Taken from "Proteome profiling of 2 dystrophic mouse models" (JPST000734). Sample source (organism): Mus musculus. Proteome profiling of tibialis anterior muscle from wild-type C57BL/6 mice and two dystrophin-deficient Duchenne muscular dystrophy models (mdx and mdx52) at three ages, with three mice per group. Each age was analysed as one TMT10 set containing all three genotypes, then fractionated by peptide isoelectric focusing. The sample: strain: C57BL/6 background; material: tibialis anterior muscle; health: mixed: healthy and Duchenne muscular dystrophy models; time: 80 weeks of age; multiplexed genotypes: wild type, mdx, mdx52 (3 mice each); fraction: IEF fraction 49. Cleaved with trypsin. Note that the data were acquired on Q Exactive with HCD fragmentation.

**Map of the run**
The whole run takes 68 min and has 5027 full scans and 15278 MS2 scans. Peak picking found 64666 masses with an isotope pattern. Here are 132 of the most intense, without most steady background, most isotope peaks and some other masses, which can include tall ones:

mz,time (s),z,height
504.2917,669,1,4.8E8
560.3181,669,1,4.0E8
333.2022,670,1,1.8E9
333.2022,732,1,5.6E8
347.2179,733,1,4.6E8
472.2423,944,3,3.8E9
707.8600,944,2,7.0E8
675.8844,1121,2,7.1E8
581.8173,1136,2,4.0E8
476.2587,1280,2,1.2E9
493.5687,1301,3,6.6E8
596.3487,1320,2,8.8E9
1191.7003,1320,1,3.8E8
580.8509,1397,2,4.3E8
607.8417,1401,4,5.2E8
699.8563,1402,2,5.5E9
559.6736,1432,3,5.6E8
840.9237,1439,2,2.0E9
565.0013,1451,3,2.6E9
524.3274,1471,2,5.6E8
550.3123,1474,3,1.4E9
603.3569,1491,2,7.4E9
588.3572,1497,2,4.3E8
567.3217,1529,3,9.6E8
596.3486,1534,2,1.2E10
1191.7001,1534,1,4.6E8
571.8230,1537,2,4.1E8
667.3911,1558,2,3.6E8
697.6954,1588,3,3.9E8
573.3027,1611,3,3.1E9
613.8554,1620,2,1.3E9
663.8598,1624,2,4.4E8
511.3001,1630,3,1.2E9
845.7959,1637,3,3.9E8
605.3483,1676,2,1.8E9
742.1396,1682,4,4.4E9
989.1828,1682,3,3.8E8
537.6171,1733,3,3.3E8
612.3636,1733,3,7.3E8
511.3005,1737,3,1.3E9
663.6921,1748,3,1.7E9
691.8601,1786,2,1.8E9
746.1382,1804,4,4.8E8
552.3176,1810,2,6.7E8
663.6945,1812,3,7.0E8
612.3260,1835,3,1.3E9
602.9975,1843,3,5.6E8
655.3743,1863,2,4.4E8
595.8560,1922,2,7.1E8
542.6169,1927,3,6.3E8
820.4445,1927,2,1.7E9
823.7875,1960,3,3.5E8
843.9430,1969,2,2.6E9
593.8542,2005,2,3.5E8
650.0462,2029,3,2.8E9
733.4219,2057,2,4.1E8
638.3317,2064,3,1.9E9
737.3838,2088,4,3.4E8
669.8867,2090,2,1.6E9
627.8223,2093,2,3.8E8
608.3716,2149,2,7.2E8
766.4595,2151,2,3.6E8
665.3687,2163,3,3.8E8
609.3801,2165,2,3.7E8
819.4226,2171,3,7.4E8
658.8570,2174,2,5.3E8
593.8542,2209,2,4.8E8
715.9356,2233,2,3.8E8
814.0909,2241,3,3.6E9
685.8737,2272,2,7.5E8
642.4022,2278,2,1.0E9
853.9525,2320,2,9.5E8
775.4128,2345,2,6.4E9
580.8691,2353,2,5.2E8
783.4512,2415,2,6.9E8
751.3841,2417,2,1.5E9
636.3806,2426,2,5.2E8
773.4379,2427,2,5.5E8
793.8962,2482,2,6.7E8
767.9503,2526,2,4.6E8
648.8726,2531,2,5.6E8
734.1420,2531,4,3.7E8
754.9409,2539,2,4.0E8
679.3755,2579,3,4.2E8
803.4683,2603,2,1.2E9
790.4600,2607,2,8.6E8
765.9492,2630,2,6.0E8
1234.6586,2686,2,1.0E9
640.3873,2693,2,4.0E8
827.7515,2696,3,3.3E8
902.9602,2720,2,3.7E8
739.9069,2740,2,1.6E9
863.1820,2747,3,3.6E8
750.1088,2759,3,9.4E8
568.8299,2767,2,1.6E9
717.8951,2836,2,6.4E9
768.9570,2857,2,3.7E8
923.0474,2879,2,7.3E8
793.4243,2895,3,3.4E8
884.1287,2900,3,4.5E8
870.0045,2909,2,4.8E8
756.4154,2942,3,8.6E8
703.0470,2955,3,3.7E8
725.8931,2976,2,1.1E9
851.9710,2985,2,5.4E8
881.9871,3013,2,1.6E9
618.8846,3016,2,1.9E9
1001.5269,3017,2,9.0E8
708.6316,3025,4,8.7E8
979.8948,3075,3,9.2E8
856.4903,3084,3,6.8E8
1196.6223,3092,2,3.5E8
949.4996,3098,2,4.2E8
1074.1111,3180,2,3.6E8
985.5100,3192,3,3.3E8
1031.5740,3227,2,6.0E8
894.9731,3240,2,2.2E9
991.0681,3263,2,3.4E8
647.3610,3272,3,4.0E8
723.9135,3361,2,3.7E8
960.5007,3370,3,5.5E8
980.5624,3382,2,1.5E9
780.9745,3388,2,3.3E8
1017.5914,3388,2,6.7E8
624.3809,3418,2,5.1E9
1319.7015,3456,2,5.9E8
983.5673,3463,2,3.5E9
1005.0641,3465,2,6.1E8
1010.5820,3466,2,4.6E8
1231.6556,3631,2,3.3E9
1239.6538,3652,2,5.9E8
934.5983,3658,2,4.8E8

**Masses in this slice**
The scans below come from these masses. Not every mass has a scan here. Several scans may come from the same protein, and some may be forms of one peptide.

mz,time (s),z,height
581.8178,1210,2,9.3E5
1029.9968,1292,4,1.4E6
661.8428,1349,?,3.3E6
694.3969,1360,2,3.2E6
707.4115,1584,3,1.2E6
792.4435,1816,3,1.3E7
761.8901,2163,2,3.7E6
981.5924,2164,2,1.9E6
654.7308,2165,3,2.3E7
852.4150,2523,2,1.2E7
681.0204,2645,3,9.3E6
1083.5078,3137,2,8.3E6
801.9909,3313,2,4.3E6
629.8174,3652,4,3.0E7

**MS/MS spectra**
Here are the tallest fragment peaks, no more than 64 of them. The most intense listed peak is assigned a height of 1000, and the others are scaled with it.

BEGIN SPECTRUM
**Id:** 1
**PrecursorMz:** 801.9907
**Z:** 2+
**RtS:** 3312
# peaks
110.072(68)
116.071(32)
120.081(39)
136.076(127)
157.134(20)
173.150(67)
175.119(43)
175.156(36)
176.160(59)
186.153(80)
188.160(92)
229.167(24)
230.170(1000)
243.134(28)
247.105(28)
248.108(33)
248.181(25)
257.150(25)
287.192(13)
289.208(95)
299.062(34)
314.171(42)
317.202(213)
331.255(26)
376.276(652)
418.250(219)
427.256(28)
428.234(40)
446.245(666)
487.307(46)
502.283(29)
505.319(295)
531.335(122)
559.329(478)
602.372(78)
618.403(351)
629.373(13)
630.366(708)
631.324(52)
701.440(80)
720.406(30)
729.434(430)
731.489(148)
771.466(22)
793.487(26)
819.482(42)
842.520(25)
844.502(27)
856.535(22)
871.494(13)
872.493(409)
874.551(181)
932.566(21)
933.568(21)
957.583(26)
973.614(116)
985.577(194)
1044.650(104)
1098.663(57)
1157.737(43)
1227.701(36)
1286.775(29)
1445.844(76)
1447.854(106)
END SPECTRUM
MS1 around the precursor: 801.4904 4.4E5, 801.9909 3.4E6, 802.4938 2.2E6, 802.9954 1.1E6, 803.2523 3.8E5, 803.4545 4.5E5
Top hit: (tmt)-SELAVE(me)ILEK(tmt) (confidence 0.90)
Marked peaks: cleaved tag = 230.17 | int(EL) = 243.13 | int(E(me)I) = 257.15 | a1 = 289.21 | int(ELA) = 314.17 | b1 = 317.20 | y1 = 376.28 | a2 = 418.25 | int(LAVE(me)) = 427.26 | b2-H2O = 428.23 | b2 = 446.25 | y6++ = 487.31 | y2 = 505.32 | a3 = 531.34 | b3 = 559.33 | a4 = 602.37 | y3 = 618.40 | b4 = 630.37 | a5 = 701.44 | b5 = 729.43 | y4 = 731.49 | a6 = 844.50 | y5-H2O = 856.54 | b6 = 872.49 | y5 = 874.55 | a7 = 957.58 | y6 = 973.61 | b7 = 985.58 | y7 = 1044.65 | b8 = 1098.66 | y8 = 1157.74 | b9 = 1227.70 | y9 = 1286.78

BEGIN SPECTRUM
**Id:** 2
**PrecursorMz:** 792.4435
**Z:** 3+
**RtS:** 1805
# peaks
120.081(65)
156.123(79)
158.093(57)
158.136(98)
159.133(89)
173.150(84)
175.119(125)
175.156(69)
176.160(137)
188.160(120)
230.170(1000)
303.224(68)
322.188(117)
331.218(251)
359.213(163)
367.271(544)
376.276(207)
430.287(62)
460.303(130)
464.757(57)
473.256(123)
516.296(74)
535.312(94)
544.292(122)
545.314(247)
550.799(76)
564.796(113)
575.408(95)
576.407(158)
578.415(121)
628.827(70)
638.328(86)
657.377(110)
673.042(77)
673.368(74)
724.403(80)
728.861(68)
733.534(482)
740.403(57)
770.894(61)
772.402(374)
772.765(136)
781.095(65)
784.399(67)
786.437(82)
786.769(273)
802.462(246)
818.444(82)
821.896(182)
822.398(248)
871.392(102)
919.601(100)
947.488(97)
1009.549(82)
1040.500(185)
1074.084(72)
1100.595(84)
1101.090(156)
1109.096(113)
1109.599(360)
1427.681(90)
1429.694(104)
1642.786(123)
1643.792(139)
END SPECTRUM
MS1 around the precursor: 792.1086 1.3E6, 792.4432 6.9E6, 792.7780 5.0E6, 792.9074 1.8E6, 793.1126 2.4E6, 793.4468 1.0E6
Top hit: (tmt)-ENAIDRAEQAEADK(tmt)K(tmt) (confidence 0.50); else (tmt)-ENALDRAEQAEADK(tmt)K(tmt) (confidence 0.50)
The I/L forms fit the peaks equally well.
Marked peaks for the first candidate: cleaved tag = 230.17 | a1 = 331.22 | b1 = 359.21 | y2++ = 367.27 | y1 = 376.28 | y4++ = 460.30 | b6++ = 464.76 | b2 = 473.26 | a3 = 516.30 | b3 = 544.29 | b8++ = 564.80 | b9++ = 628.83 | b4 = 657.38 | y14+++ = 673.04 | int(EADK(tmt)) = 673.37 | b11++ = 728.86 | y2 = 733.53 | b5 = 772.40 | p-H2O+++ = 786.44 | p-NH3+++ = 786.77 | y10++ = 802.46 | b13++ = 821.90 | b13++ iso1 = 822.40 | y4 = 919.60 | b13 = 1642.79 | b13 iso1 = 1643.79

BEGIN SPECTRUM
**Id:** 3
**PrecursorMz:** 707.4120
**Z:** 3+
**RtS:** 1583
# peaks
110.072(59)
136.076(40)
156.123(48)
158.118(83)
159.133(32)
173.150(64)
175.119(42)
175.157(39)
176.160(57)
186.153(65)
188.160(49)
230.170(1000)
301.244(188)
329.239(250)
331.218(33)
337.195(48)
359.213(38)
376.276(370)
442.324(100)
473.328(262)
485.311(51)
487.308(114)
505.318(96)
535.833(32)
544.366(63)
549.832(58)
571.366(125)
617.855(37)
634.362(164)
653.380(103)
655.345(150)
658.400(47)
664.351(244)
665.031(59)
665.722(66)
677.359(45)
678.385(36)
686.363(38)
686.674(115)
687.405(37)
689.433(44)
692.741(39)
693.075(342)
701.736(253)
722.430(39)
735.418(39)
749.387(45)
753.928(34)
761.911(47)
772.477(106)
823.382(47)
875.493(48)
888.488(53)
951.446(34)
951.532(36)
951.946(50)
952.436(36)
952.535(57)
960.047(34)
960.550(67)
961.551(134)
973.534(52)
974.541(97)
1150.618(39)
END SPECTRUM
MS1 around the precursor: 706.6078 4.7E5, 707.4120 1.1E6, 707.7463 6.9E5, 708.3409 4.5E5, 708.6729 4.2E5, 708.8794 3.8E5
Top hit: (tmt)-VIESRAQ(deam)K(tmt)DEEK(tmt) (confidence 0.65); else (tmt)-VIESRAQK(tmt)DEEK(tmt) as its M+1 isotope (confidence 0.25)
The 1 Da shift has two readings: isotope or deamidation.
Marked peaks for the first candidate: cleaved tag = 230.17 | a1 = 301.24 | b1 = 329.24 | y1 = 376.28 | b2 = 442.32 | y2-H2O = 487.31 | y2 = 505.32 | b3 = 571.37 | y3 = 634.36 | b4 = 658.40 | p-NH3+++ = 701.74 | b9-NH3++ = 735.42 | y4 = 749.39

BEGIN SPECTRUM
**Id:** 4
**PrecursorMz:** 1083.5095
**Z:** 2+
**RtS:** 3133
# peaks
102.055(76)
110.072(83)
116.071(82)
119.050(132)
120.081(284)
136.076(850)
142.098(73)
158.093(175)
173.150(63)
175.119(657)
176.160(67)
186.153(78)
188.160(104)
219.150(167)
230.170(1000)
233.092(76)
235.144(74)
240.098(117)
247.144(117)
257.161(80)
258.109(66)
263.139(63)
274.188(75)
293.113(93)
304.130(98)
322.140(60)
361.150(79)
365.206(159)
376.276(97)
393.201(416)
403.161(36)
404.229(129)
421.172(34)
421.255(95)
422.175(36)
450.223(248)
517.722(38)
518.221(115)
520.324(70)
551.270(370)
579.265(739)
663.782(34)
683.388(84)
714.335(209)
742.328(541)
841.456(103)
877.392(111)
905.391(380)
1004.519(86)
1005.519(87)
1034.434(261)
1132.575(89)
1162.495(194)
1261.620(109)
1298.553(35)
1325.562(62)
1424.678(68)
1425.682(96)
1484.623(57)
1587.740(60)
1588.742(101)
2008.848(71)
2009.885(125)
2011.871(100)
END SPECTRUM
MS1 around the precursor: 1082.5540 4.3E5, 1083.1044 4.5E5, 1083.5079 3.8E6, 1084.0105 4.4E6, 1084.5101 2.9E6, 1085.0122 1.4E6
Top hit: (tmt)-M(diox)GEYYEQYSAYVFVR (confidence 0.90)
Marked peaks: imm E = 102.06 | imm F = 120.08 | imm Y = 136.08 | y1-NH3 = 158.09 | y1 = 175.12 | int(VF-CO) = 219.15 | cleaved tag = 230.17 | int(YV-CO) = 235.14 | int(EQ-H2O) = 240.10 | int(VF) = 247.14 | y2-NH3 = 257.16 | int(EQ) = 258.11 | int(YV) = 263.14 | y2 = 274.19 | int(EY) = 293.11 | int(YSA-H2O) = 304.13 | int(YSA) = 322.14 | a1 = 365.21 | b1 = 393.20 | int(YEQ-H2O) = 403.16 | y3-NH3 = 404.23 | int(YEQ) = 421.17 | y3 = 421.26 | b2 = 450.22 | y4 = 520.32 | a3 = 551.27 | b3 = 579.27 | y5 = 683.39 | a4 = 714.34 | b4 = 742.33 | y7 = 841.46 | a5 = 877.39 | b5 = 905.39 | y8 = 1004.52 | y8 iso1 = 1005.52 | b6 = 1034.43 | y9 = 1132.58 | b7 = 1162.50 | y10 = 1261.62 | b8 = 1325.56 | y11 = 1424.68 | y11 iso1 = 1425.68 | y12 = 1587.74 | y12 iso1 = 1588.74

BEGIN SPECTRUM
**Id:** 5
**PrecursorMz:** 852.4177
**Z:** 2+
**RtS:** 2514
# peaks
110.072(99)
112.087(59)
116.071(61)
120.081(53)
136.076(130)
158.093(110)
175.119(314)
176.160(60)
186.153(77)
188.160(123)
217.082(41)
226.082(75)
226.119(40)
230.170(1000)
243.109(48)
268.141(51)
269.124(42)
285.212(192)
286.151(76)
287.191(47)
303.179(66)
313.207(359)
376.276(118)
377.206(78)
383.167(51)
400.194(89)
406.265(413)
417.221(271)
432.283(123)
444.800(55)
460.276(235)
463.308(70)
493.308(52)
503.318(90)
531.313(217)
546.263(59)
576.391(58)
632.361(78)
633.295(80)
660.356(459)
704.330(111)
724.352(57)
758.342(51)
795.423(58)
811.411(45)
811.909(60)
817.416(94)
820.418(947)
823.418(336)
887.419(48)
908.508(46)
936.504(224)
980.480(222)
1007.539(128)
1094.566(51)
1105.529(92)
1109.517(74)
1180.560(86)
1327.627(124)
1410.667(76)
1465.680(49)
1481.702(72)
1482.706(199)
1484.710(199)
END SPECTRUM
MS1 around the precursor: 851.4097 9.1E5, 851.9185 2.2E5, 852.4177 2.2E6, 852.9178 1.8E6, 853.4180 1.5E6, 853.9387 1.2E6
Top hit: (tmt)-M(ox)FAEYLASENQR (confidence 0.99)
Marked peaks: imm R-NH3 = 112.09 | imm F = 120.08 | imm Y = 136.08 | y1-NH3 = 158.09 | y1 = 175.12 | cleaved tag = 230.17 | y2-NH3 = 286.15 | y2 = 303.18 | b1 = 377.21 | y3-NH3 = 400.19 | y3 = 417.22 | b2-CH4SO = 460.28 | b3-CH4SO = 531.31 | y4 = 546.26 | y5 = 633.30 | b4-CH4SO = 660.36 | y6 = 704.33 | b4 = 724.35 | y7 = 817.42 | p-CH4SO++ = 820.42 | b5-CH4SO = 823.42 | b5 = 887.42 | b6-CH4SO = 936.50 | y8 = 980.48 | b7-CH4SO = 1007.54 | b8-CH4SO = 1094.57 | y9 = 1109.52 | y10 = 1180.56 | y11 = 1327.63

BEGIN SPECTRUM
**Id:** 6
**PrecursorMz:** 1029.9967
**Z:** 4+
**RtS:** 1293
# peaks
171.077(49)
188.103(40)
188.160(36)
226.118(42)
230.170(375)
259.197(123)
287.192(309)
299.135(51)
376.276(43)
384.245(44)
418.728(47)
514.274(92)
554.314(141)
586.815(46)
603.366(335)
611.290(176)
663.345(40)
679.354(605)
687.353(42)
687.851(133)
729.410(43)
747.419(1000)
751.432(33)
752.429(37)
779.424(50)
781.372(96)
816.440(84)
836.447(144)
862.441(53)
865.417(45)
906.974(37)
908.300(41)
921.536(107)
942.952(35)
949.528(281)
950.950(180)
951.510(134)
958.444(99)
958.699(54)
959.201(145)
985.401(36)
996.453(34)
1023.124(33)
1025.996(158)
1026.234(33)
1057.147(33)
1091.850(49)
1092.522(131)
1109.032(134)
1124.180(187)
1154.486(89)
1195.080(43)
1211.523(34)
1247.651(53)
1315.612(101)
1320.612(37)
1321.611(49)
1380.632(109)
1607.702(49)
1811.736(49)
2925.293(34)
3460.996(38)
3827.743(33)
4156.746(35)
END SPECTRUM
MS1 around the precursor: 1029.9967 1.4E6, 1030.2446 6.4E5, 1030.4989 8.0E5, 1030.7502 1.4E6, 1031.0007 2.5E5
Top hit: (tmt)-GPP(ox)GPQGLP(ox)GQP(ox)GTAGEP(ox)GRDGNP(ox)GSDGQPGRDGSP(ox)GGK(tmt) (confidence 0.40); else anything else (confidence 0.60)
Marked peaks: int(P(ox)G) = 171.08 | int(PQ) = 226.12 | cleaved tag = 230.17 | a1 = 259.20 | b1 = 287.19 | int(P(ox)GQ) = 299.14 | y1 = 376.28 | b2 = 384.25 | b4 = 554.31 | y10++ = 586.82 | y4 = 603.37 | y12++ = 679.35 | y6-H2O = 729.41 | y6 = 747.42 | a6 = 751.43 | b6 = 779.42 | y22+++ = 781.37 | b7 = 836.45 | y7 = 862.44 | y16++ = 865.42 | a8 = 921.54 | b8 = 949.53 | y18++ = 950.95 | y38++++ = 958.44 | y38++++ iso1 = 958.70 | b21++ = 1109.03 | b33+++ = 1124.18 | b11 = 1247.65 | b27++ = 1380.63

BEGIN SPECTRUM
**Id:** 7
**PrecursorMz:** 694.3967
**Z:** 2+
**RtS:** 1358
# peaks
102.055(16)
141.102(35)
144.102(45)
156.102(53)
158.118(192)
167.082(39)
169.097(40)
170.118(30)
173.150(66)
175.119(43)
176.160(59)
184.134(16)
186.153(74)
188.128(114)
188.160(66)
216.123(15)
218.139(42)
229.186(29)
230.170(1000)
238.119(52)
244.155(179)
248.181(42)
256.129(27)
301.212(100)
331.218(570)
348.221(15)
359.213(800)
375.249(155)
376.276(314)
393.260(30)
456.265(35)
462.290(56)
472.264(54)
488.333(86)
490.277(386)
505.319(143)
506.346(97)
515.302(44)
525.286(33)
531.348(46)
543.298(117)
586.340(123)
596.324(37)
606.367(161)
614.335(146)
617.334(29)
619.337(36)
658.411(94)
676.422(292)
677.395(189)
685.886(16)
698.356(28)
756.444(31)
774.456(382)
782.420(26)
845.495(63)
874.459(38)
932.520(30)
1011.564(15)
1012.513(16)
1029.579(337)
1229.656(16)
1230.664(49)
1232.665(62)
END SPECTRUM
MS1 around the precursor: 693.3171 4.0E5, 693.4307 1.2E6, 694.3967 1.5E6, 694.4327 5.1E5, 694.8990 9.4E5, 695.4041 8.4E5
Top hit: (tmt)-EPSAPATEK(tmt) (confidence 0.99)
Marked peaks: imm E = 102.06 | int(AP-CO) = 141.10 | int(AP) = 169.10 | cleaved tag = 230.17 | int(PSA-H2O) = 238.12 | int(PSA) = 256.13 | a1 = 331.22 | b1 = 359.21 | y1 = 376.28 | b2 = 456.27 | y2 = 505.32 | b3-H2O = 525.29 | b3 = 543.30 | a4 = 586.34 | b4-H2O = 596.32 | y3 = 606.37 | b4 = 614.34 | p-NH3++ = 685.89 | y5-H2O = 756.44 | y5 = 774.46 | b6 = 782.42 | y6 = 845.50 | y7 = 932.52 | y8-H2O = 1011.56 | b8 = 1012.51 | y8 = 1029.58

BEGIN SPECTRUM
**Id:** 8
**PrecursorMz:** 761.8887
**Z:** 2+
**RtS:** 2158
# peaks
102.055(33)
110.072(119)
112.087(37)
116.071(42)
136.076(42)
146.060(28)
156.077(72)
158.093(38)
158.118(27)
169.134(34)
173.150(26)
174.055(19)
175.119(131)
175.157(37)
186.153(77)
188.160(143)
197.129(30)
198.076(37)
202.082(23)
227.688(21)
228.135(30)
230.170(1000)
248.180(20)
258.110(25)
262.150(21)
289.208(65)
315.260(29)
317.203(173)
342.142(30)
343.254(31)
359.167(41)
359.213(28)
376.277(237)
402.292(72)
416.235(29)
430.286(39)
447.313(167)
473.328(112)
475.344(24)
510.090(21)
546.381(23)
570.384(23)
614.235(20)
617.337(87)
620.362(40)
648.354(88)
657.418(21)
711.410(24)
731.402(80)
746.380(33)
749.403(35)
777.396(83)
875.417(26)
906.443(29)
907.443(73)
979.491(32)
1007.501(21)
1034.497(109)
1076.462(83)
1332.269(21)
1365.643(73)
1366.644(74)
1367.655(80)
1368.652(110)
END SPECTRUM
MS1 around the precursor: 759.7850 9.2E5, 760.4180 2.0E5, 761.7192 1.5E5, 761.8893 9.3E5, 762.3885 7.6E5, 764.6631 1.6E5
Top hit: (tmt)-SIW(diox)EEQINSR (confidence 0.90)
Marked peaks: imm E = 102.06 | imm R-NH3 = 112.09 | y1-NH3 = 158.09 | y1 = 175.12 | cleaved tag = 230.17 | y2 = 262.15 | a1 = 289.21 | b1 = 317.20 | y3-NH3 = 359.17 | a2 = 402.29 | b2 = 430.29 | y5 = 617.34 | a3 = 620.36 | b3 = 648.35 | y6 = 746.38 | a4 = 749.40 | b4 = 777.40 | y7 = 875.42 | b5 = 906.44 | b6 = 1034.50 | y8-NH3 = 1076.46

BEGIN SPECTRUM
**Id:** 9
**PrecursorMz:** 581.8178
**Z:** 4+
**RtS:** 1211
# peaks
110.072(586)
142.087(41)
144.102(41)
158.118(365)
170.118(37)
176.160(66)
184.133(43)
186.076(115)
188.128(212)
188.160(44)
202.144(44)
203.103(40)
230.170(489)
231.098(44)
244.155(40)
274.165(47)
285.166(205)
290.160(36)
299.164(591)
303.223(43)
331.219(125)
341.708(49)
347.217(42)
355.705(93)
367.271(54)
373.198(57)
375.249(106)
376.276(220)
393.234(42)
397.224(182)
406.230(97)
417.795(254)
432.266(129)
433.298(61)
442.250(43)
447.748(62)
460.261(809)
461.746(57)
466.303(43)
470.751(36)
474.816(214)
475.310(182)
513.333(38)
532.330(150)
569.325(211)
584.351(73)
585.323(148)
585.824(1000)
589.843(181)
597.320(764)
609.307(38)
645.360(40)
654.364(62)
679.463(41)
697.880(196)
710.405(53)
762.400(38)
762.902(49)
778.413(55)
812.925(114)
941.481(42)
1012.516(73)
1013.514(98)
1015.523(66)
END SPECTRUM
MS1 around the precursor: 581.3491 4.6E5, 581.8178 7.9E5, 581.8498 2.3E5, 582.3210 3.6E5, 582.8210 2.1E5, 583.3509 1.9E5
Top hit: unknown

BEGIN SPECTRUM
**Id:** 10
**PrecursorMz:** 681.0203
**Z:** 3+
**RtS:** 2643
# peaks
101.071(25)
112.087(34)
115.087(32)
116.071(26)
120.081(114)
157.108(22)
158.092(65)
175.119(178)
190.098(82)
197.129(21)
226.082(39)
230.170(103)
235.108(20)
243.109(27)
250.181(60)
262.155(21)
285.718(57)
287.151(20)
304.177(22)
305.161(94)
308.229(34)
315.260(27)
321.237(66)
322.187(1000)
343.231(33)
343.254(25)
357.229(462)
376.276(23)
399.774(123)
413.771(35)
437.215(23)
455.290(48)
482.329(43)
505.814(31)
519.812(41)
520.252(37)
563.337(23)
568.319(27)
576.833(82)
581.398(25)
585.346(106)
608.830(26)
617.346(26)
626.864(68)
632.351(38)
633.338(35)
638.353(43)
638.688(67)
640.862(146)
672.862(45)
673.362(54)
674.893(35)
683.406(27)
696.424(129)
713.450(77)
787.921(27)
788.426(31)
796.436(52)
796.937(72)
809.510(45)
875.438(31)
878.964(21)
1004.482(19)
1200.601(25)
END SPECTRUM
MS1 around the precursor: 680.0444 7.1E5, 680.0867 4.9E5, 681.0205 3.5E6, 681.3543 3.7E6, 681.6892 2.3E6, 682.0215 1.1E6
Top hit: (tmt)-IRVDIM(ox)ENQIM(ox)DFR (confidence 0.99)
Marked peaks: imm Q = 101.07 | imm R-NH3 = 112.09 | imm F = 120.08 | y1-H2O = 157.11 | y1-NH3 = 158.09 | y1 = 175.12 | cleaved tag = 230.17 | int(NQ) = 243.11 | b2++ = 250.18 | y2-H2O = 304.18 | y2-NH3 = 305.16 | a1 = 315.26 | y2 = 322.19 | b1 = 343.25 | b4++ = 357.23 | b5++ = 413.77 | y3 = 437.22 | b2-NH3 = 482.33 | y4-CH4SO = 520.25 | b3-NH3 = 581.40 | b8++ = 608.83 | y5-CH4SO = 633.34 | b9++ = 672.86 | b9++ iso1 = 673.36 | b4-NH3 = 696.42 | b4 = 713.45 | b5-NH3 = 809.51 | y7-CH4SO = 875.44 | y8-CH4SO = 1004.48

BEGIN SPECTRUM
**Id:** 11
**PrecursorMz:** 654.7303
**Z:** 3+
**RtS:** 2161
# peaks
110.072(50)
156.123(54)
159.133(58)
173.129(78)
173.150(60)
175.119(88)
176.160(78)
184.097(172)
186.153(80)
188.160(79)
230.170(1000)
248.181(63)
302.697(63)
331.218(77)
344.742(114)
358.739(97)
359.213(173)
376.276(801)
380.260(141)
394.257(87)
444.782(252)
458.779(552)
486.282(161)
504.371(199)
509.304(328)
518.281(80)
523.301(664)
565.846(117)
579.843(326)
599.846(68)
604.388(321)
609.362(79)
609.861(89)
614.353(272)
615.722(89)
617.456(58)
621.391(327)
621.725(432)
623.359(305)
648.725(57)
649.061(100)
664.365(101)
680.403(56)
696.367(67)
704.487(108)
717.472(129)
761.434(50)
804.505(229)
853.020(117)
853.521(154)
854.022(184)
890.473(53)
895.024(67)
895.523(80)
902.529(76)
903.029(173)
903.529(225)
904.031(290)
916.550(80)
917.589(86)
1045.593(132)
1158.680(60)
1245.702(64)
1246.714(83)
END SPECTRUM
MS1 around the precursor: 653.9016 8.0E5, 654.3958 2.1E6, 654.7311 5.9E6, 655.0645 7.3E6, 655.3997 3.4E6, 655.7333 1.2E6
Top hit: (tmt)-EK(tmt)AEELSLK(succ)K(tmt) (confidence 0.90)
Marked peaks: cleaved tag = 230.17 | y2++ = 302.70 | a1 = 331.22 | b2++ = 358.74 | b1 = 359.21 | y1 = 376.28 | b3++ = 394.26 | b4++ = 458.78 | b5++ = 523.30 | b6++ = 579.84 | y2 = 604.39 | b7-H2O++ = 614.35 | b7++ = 623.36 | p-H2O+++ = 648.73 | p-NH3+++ = 649.06 | y3 = 717.47 | y4 = 804.51 | b4 = 916.55 | y5 = 917.59 | b5 = 1045.59 | b6 = 1158.68 | b7 = 1245.70 | y8 = 1246.71

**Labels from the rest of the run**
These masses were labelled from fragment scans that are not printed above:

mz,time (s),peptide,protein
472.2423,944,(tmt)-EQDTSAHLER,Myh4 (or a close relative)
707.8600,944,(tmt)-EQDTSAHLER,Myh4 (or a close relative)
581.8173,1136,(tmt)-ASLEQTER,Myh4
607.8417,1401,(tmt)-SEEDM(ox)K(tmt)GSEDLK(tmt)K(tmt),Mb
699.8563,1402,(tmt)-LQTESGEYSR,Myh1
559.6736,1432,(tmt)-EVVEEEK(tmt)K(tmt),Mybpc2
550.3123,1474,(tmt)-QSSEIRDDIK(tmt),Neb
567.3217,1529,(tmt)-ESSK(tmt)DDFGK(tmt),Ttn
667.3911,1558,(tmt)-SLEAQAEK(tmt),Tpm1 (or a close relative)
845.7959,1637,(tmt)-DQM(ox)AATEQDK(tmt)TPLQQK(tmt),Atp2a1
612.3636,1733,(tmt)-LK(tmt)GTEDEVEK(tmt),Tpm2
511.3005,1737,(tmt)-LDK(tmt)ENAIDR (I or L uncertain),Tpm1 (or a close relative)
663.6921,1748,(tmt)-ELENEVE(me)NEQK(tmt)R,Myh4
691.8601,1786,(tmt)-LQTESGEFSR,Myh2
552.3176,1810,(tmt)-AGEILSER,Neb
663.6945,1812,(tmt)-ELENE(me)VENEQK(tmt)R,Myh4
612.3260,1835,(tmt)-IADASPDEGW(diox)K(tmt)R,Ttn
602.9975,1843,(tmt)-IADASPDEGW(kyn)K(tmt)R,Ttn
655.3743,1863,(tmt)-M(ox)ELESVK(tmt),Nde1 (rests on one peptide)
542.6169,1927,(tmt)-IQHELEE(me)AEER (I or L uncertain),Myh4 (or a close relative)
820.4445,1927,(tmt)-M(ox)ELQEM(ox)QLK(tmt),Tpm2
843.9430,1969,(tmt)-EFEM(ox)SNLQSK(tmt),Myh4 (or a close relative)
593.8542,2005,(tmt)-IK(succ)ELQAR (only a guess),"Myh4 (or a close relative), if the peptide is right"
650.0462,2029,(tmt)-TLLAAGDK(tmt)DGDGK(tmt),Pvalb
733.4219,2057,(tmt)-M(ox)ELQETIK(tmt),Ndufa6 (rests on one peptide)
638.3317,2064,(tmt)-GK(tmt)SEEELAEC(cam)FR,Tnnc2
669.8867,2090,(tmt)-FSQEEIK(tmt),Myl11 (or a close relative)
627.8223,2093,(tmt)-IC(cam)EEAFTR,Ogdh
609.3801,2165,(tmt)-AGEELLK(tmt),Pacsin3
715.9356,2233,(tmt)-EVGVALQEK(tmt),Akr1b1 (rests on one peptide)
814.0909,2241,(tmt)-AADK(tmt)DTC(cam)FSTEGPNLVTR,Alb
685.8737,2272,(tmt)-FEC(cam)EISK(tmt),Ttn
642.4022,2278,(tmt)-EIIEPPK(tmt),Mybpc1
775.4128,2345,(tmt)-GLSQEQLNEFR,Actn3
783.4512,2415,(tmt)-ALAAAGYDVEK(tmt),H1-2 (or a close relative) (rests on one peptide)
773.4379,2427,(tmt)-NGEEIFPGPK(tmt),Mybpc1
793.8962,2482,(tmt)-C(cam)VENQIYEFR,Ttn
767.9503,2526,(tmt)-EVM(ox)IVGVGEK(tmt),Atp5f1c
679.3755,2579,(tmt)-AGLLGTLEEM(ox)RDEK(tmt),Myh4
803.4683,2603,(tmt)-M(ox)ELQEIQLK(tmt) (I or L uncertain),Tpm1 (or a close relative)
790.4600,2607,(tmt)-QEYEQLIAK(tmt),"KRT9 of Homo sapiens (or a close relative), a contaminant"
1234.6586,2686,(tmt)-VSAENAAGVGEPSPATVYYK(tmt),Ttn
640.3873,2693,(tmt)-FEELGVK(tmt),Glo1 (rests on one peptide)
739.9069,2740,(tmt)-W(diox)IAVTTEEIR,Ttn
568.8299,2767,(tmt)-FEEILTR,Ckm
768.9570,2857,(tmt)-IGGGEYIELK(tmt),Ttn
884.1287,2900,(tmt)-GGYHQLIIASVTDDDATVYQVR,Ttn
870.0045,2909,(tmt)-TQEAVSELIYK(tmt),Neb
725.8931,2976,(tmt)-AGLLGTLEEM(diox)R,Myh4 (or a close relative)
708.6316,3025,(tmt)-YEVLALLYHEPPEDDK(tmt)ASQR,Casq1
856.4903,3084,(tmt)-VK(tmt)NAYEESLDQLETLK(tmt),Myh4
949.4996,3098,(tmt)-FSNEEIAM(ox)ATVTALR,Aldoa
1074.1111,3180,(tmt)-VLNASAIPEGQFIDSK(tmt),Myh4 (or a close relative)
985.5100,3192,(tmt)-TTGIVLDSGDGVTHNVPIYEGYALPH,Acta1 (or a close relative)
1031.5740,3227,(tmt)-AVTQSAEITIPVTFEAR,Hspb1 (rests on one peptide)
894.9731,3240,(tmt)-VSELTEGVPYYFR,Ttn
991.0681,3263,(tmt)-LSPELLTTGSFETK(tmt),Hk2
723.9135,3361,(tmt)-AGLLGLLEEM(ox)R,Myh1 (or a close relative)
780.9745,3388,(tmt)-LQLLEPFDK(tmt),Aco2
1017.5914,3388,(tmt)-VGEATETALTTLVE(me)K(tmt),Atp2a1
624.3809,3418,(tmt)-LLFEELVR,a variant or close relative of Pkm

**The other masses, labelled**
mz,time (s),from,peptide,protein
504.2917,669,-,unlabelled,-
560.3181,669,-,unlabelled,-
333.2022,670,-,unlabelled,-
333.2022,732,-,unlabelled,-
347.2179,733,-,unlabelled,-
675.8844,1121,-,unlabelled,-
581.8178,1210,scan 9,unlabelled,-
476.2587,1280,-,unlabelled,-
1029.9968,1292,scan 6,(tmt)-GPP(ox)GPQGLP(ox)GQP(ox)GTAGEP(ox)GRDGNP(ox)GSDGQPGRDGSP(ox)GGK(tmt) (only a guess),"Col3a1, if the peptide is right"
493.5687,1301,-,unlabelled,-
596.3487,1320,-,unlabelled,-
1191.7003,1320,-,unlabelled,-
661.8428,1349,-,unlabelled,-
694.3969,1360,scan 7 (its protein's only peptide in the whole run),(tmt)-EPSAPATEK(tmt),Mylk2 (rests on one peptide)
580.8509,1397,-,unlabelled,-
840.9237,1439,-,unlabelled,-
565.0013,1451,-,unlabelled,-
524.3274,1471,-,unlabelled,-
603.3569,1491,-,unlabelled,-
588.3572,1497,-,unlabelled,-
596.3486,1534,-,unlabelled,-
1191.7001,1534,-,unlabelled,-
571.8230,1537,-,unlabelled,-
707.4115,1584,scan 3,(tmt)-VIESRAQ(deam)K(tmt)DEEK(tmt) (uncertain),Tpm1
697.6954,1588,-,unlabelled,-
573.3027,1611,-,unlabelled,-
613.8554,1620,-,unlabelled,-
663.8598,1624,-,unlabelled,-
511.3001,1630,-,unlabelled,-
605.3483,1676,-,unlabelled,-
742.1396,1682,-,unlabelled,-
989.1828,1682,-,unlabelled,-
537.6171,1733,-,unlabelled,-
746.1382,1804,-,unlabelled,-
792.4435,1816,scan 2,(tmt)-ENAIDRAEQAEADK(tmt)K(tmt) (I or L uncertain),Tpm1 (or a close relative)
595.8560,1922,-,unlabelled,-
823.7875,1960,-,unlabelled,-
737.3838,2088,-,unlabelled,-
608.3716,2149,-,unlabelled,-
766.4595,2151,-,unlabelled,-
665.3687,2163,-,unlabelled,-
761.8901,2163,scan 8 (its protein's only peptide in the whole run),(tmt)-SIW(diox)EEQINSR,Dnajc10 (rests on one peptide)
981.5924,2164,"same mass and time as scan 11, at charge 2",(tmt)-EK(tmt)AEELSLK(succ)K(tmt),Myom1
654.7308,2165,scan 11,(tmt)-EK(tmt)AEELSLK(succ)K(tmt),Myom1
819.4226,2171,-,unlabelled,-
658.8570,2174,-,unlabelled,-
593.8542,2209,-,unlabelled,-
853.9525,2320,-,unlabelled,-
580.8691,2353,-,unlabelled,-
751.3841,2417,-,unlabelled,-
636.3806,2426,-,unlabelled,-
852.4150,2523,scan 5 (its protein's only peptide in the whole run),(tmt)-M(ox)FAEYLASENQR,Cope (rests on one peptide)
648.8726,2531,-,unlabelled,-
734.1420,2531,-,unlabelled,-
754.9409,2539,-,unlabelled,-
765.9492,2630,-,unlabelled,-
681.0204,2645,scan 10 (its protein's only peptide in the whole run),(tmt)-IRVDIM(ox)ENQIM(ox)DFR,Gstm5 (rests on one peptide)
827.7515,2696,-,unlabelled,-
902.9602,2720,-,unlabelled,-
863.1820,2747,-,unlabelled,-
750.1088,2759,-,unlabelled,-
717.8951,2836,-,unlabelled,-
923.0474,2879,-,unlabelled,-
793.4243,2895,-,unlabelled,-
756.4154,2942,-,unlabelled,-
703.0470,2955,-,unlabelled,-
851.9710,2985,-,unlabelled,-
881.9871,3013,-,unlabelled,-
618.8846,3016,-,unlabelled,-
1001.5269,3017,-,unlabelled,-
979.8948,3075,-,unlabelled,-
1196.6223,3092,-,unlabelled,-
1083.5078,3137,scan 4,(tmt)-M(diox)GEYYEQYSAYVFVR,Myom1
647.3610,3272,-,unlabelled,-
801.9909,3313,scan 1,(tmt)-SELAVE(me)ILEK(tmt),Myom1
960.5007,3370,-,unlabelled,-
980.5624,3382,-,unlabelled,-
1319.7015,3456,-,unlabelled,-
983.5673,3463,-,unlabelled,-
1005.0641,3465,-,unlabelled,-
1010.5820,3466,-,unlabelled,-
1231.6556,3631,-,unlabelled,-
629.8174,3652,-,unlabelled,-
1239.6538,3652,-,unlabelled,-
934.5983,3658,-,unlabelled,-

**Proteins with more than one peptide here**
- Scans 1, 4 and 11: 3 peptides of Myomesin-1 (Myom1, Q62234). These scans cover residues 228-237, 466-480 and 1230-1239 of its 1667 residues.
- Scans 2 and 3: 2 peptides of Tropomyosin alpha-1 chain (Tpm1, P58771). These scans cover residues 16-30 and 129-140 of its 284 residues. 1 of the peptides could also come from a close relative.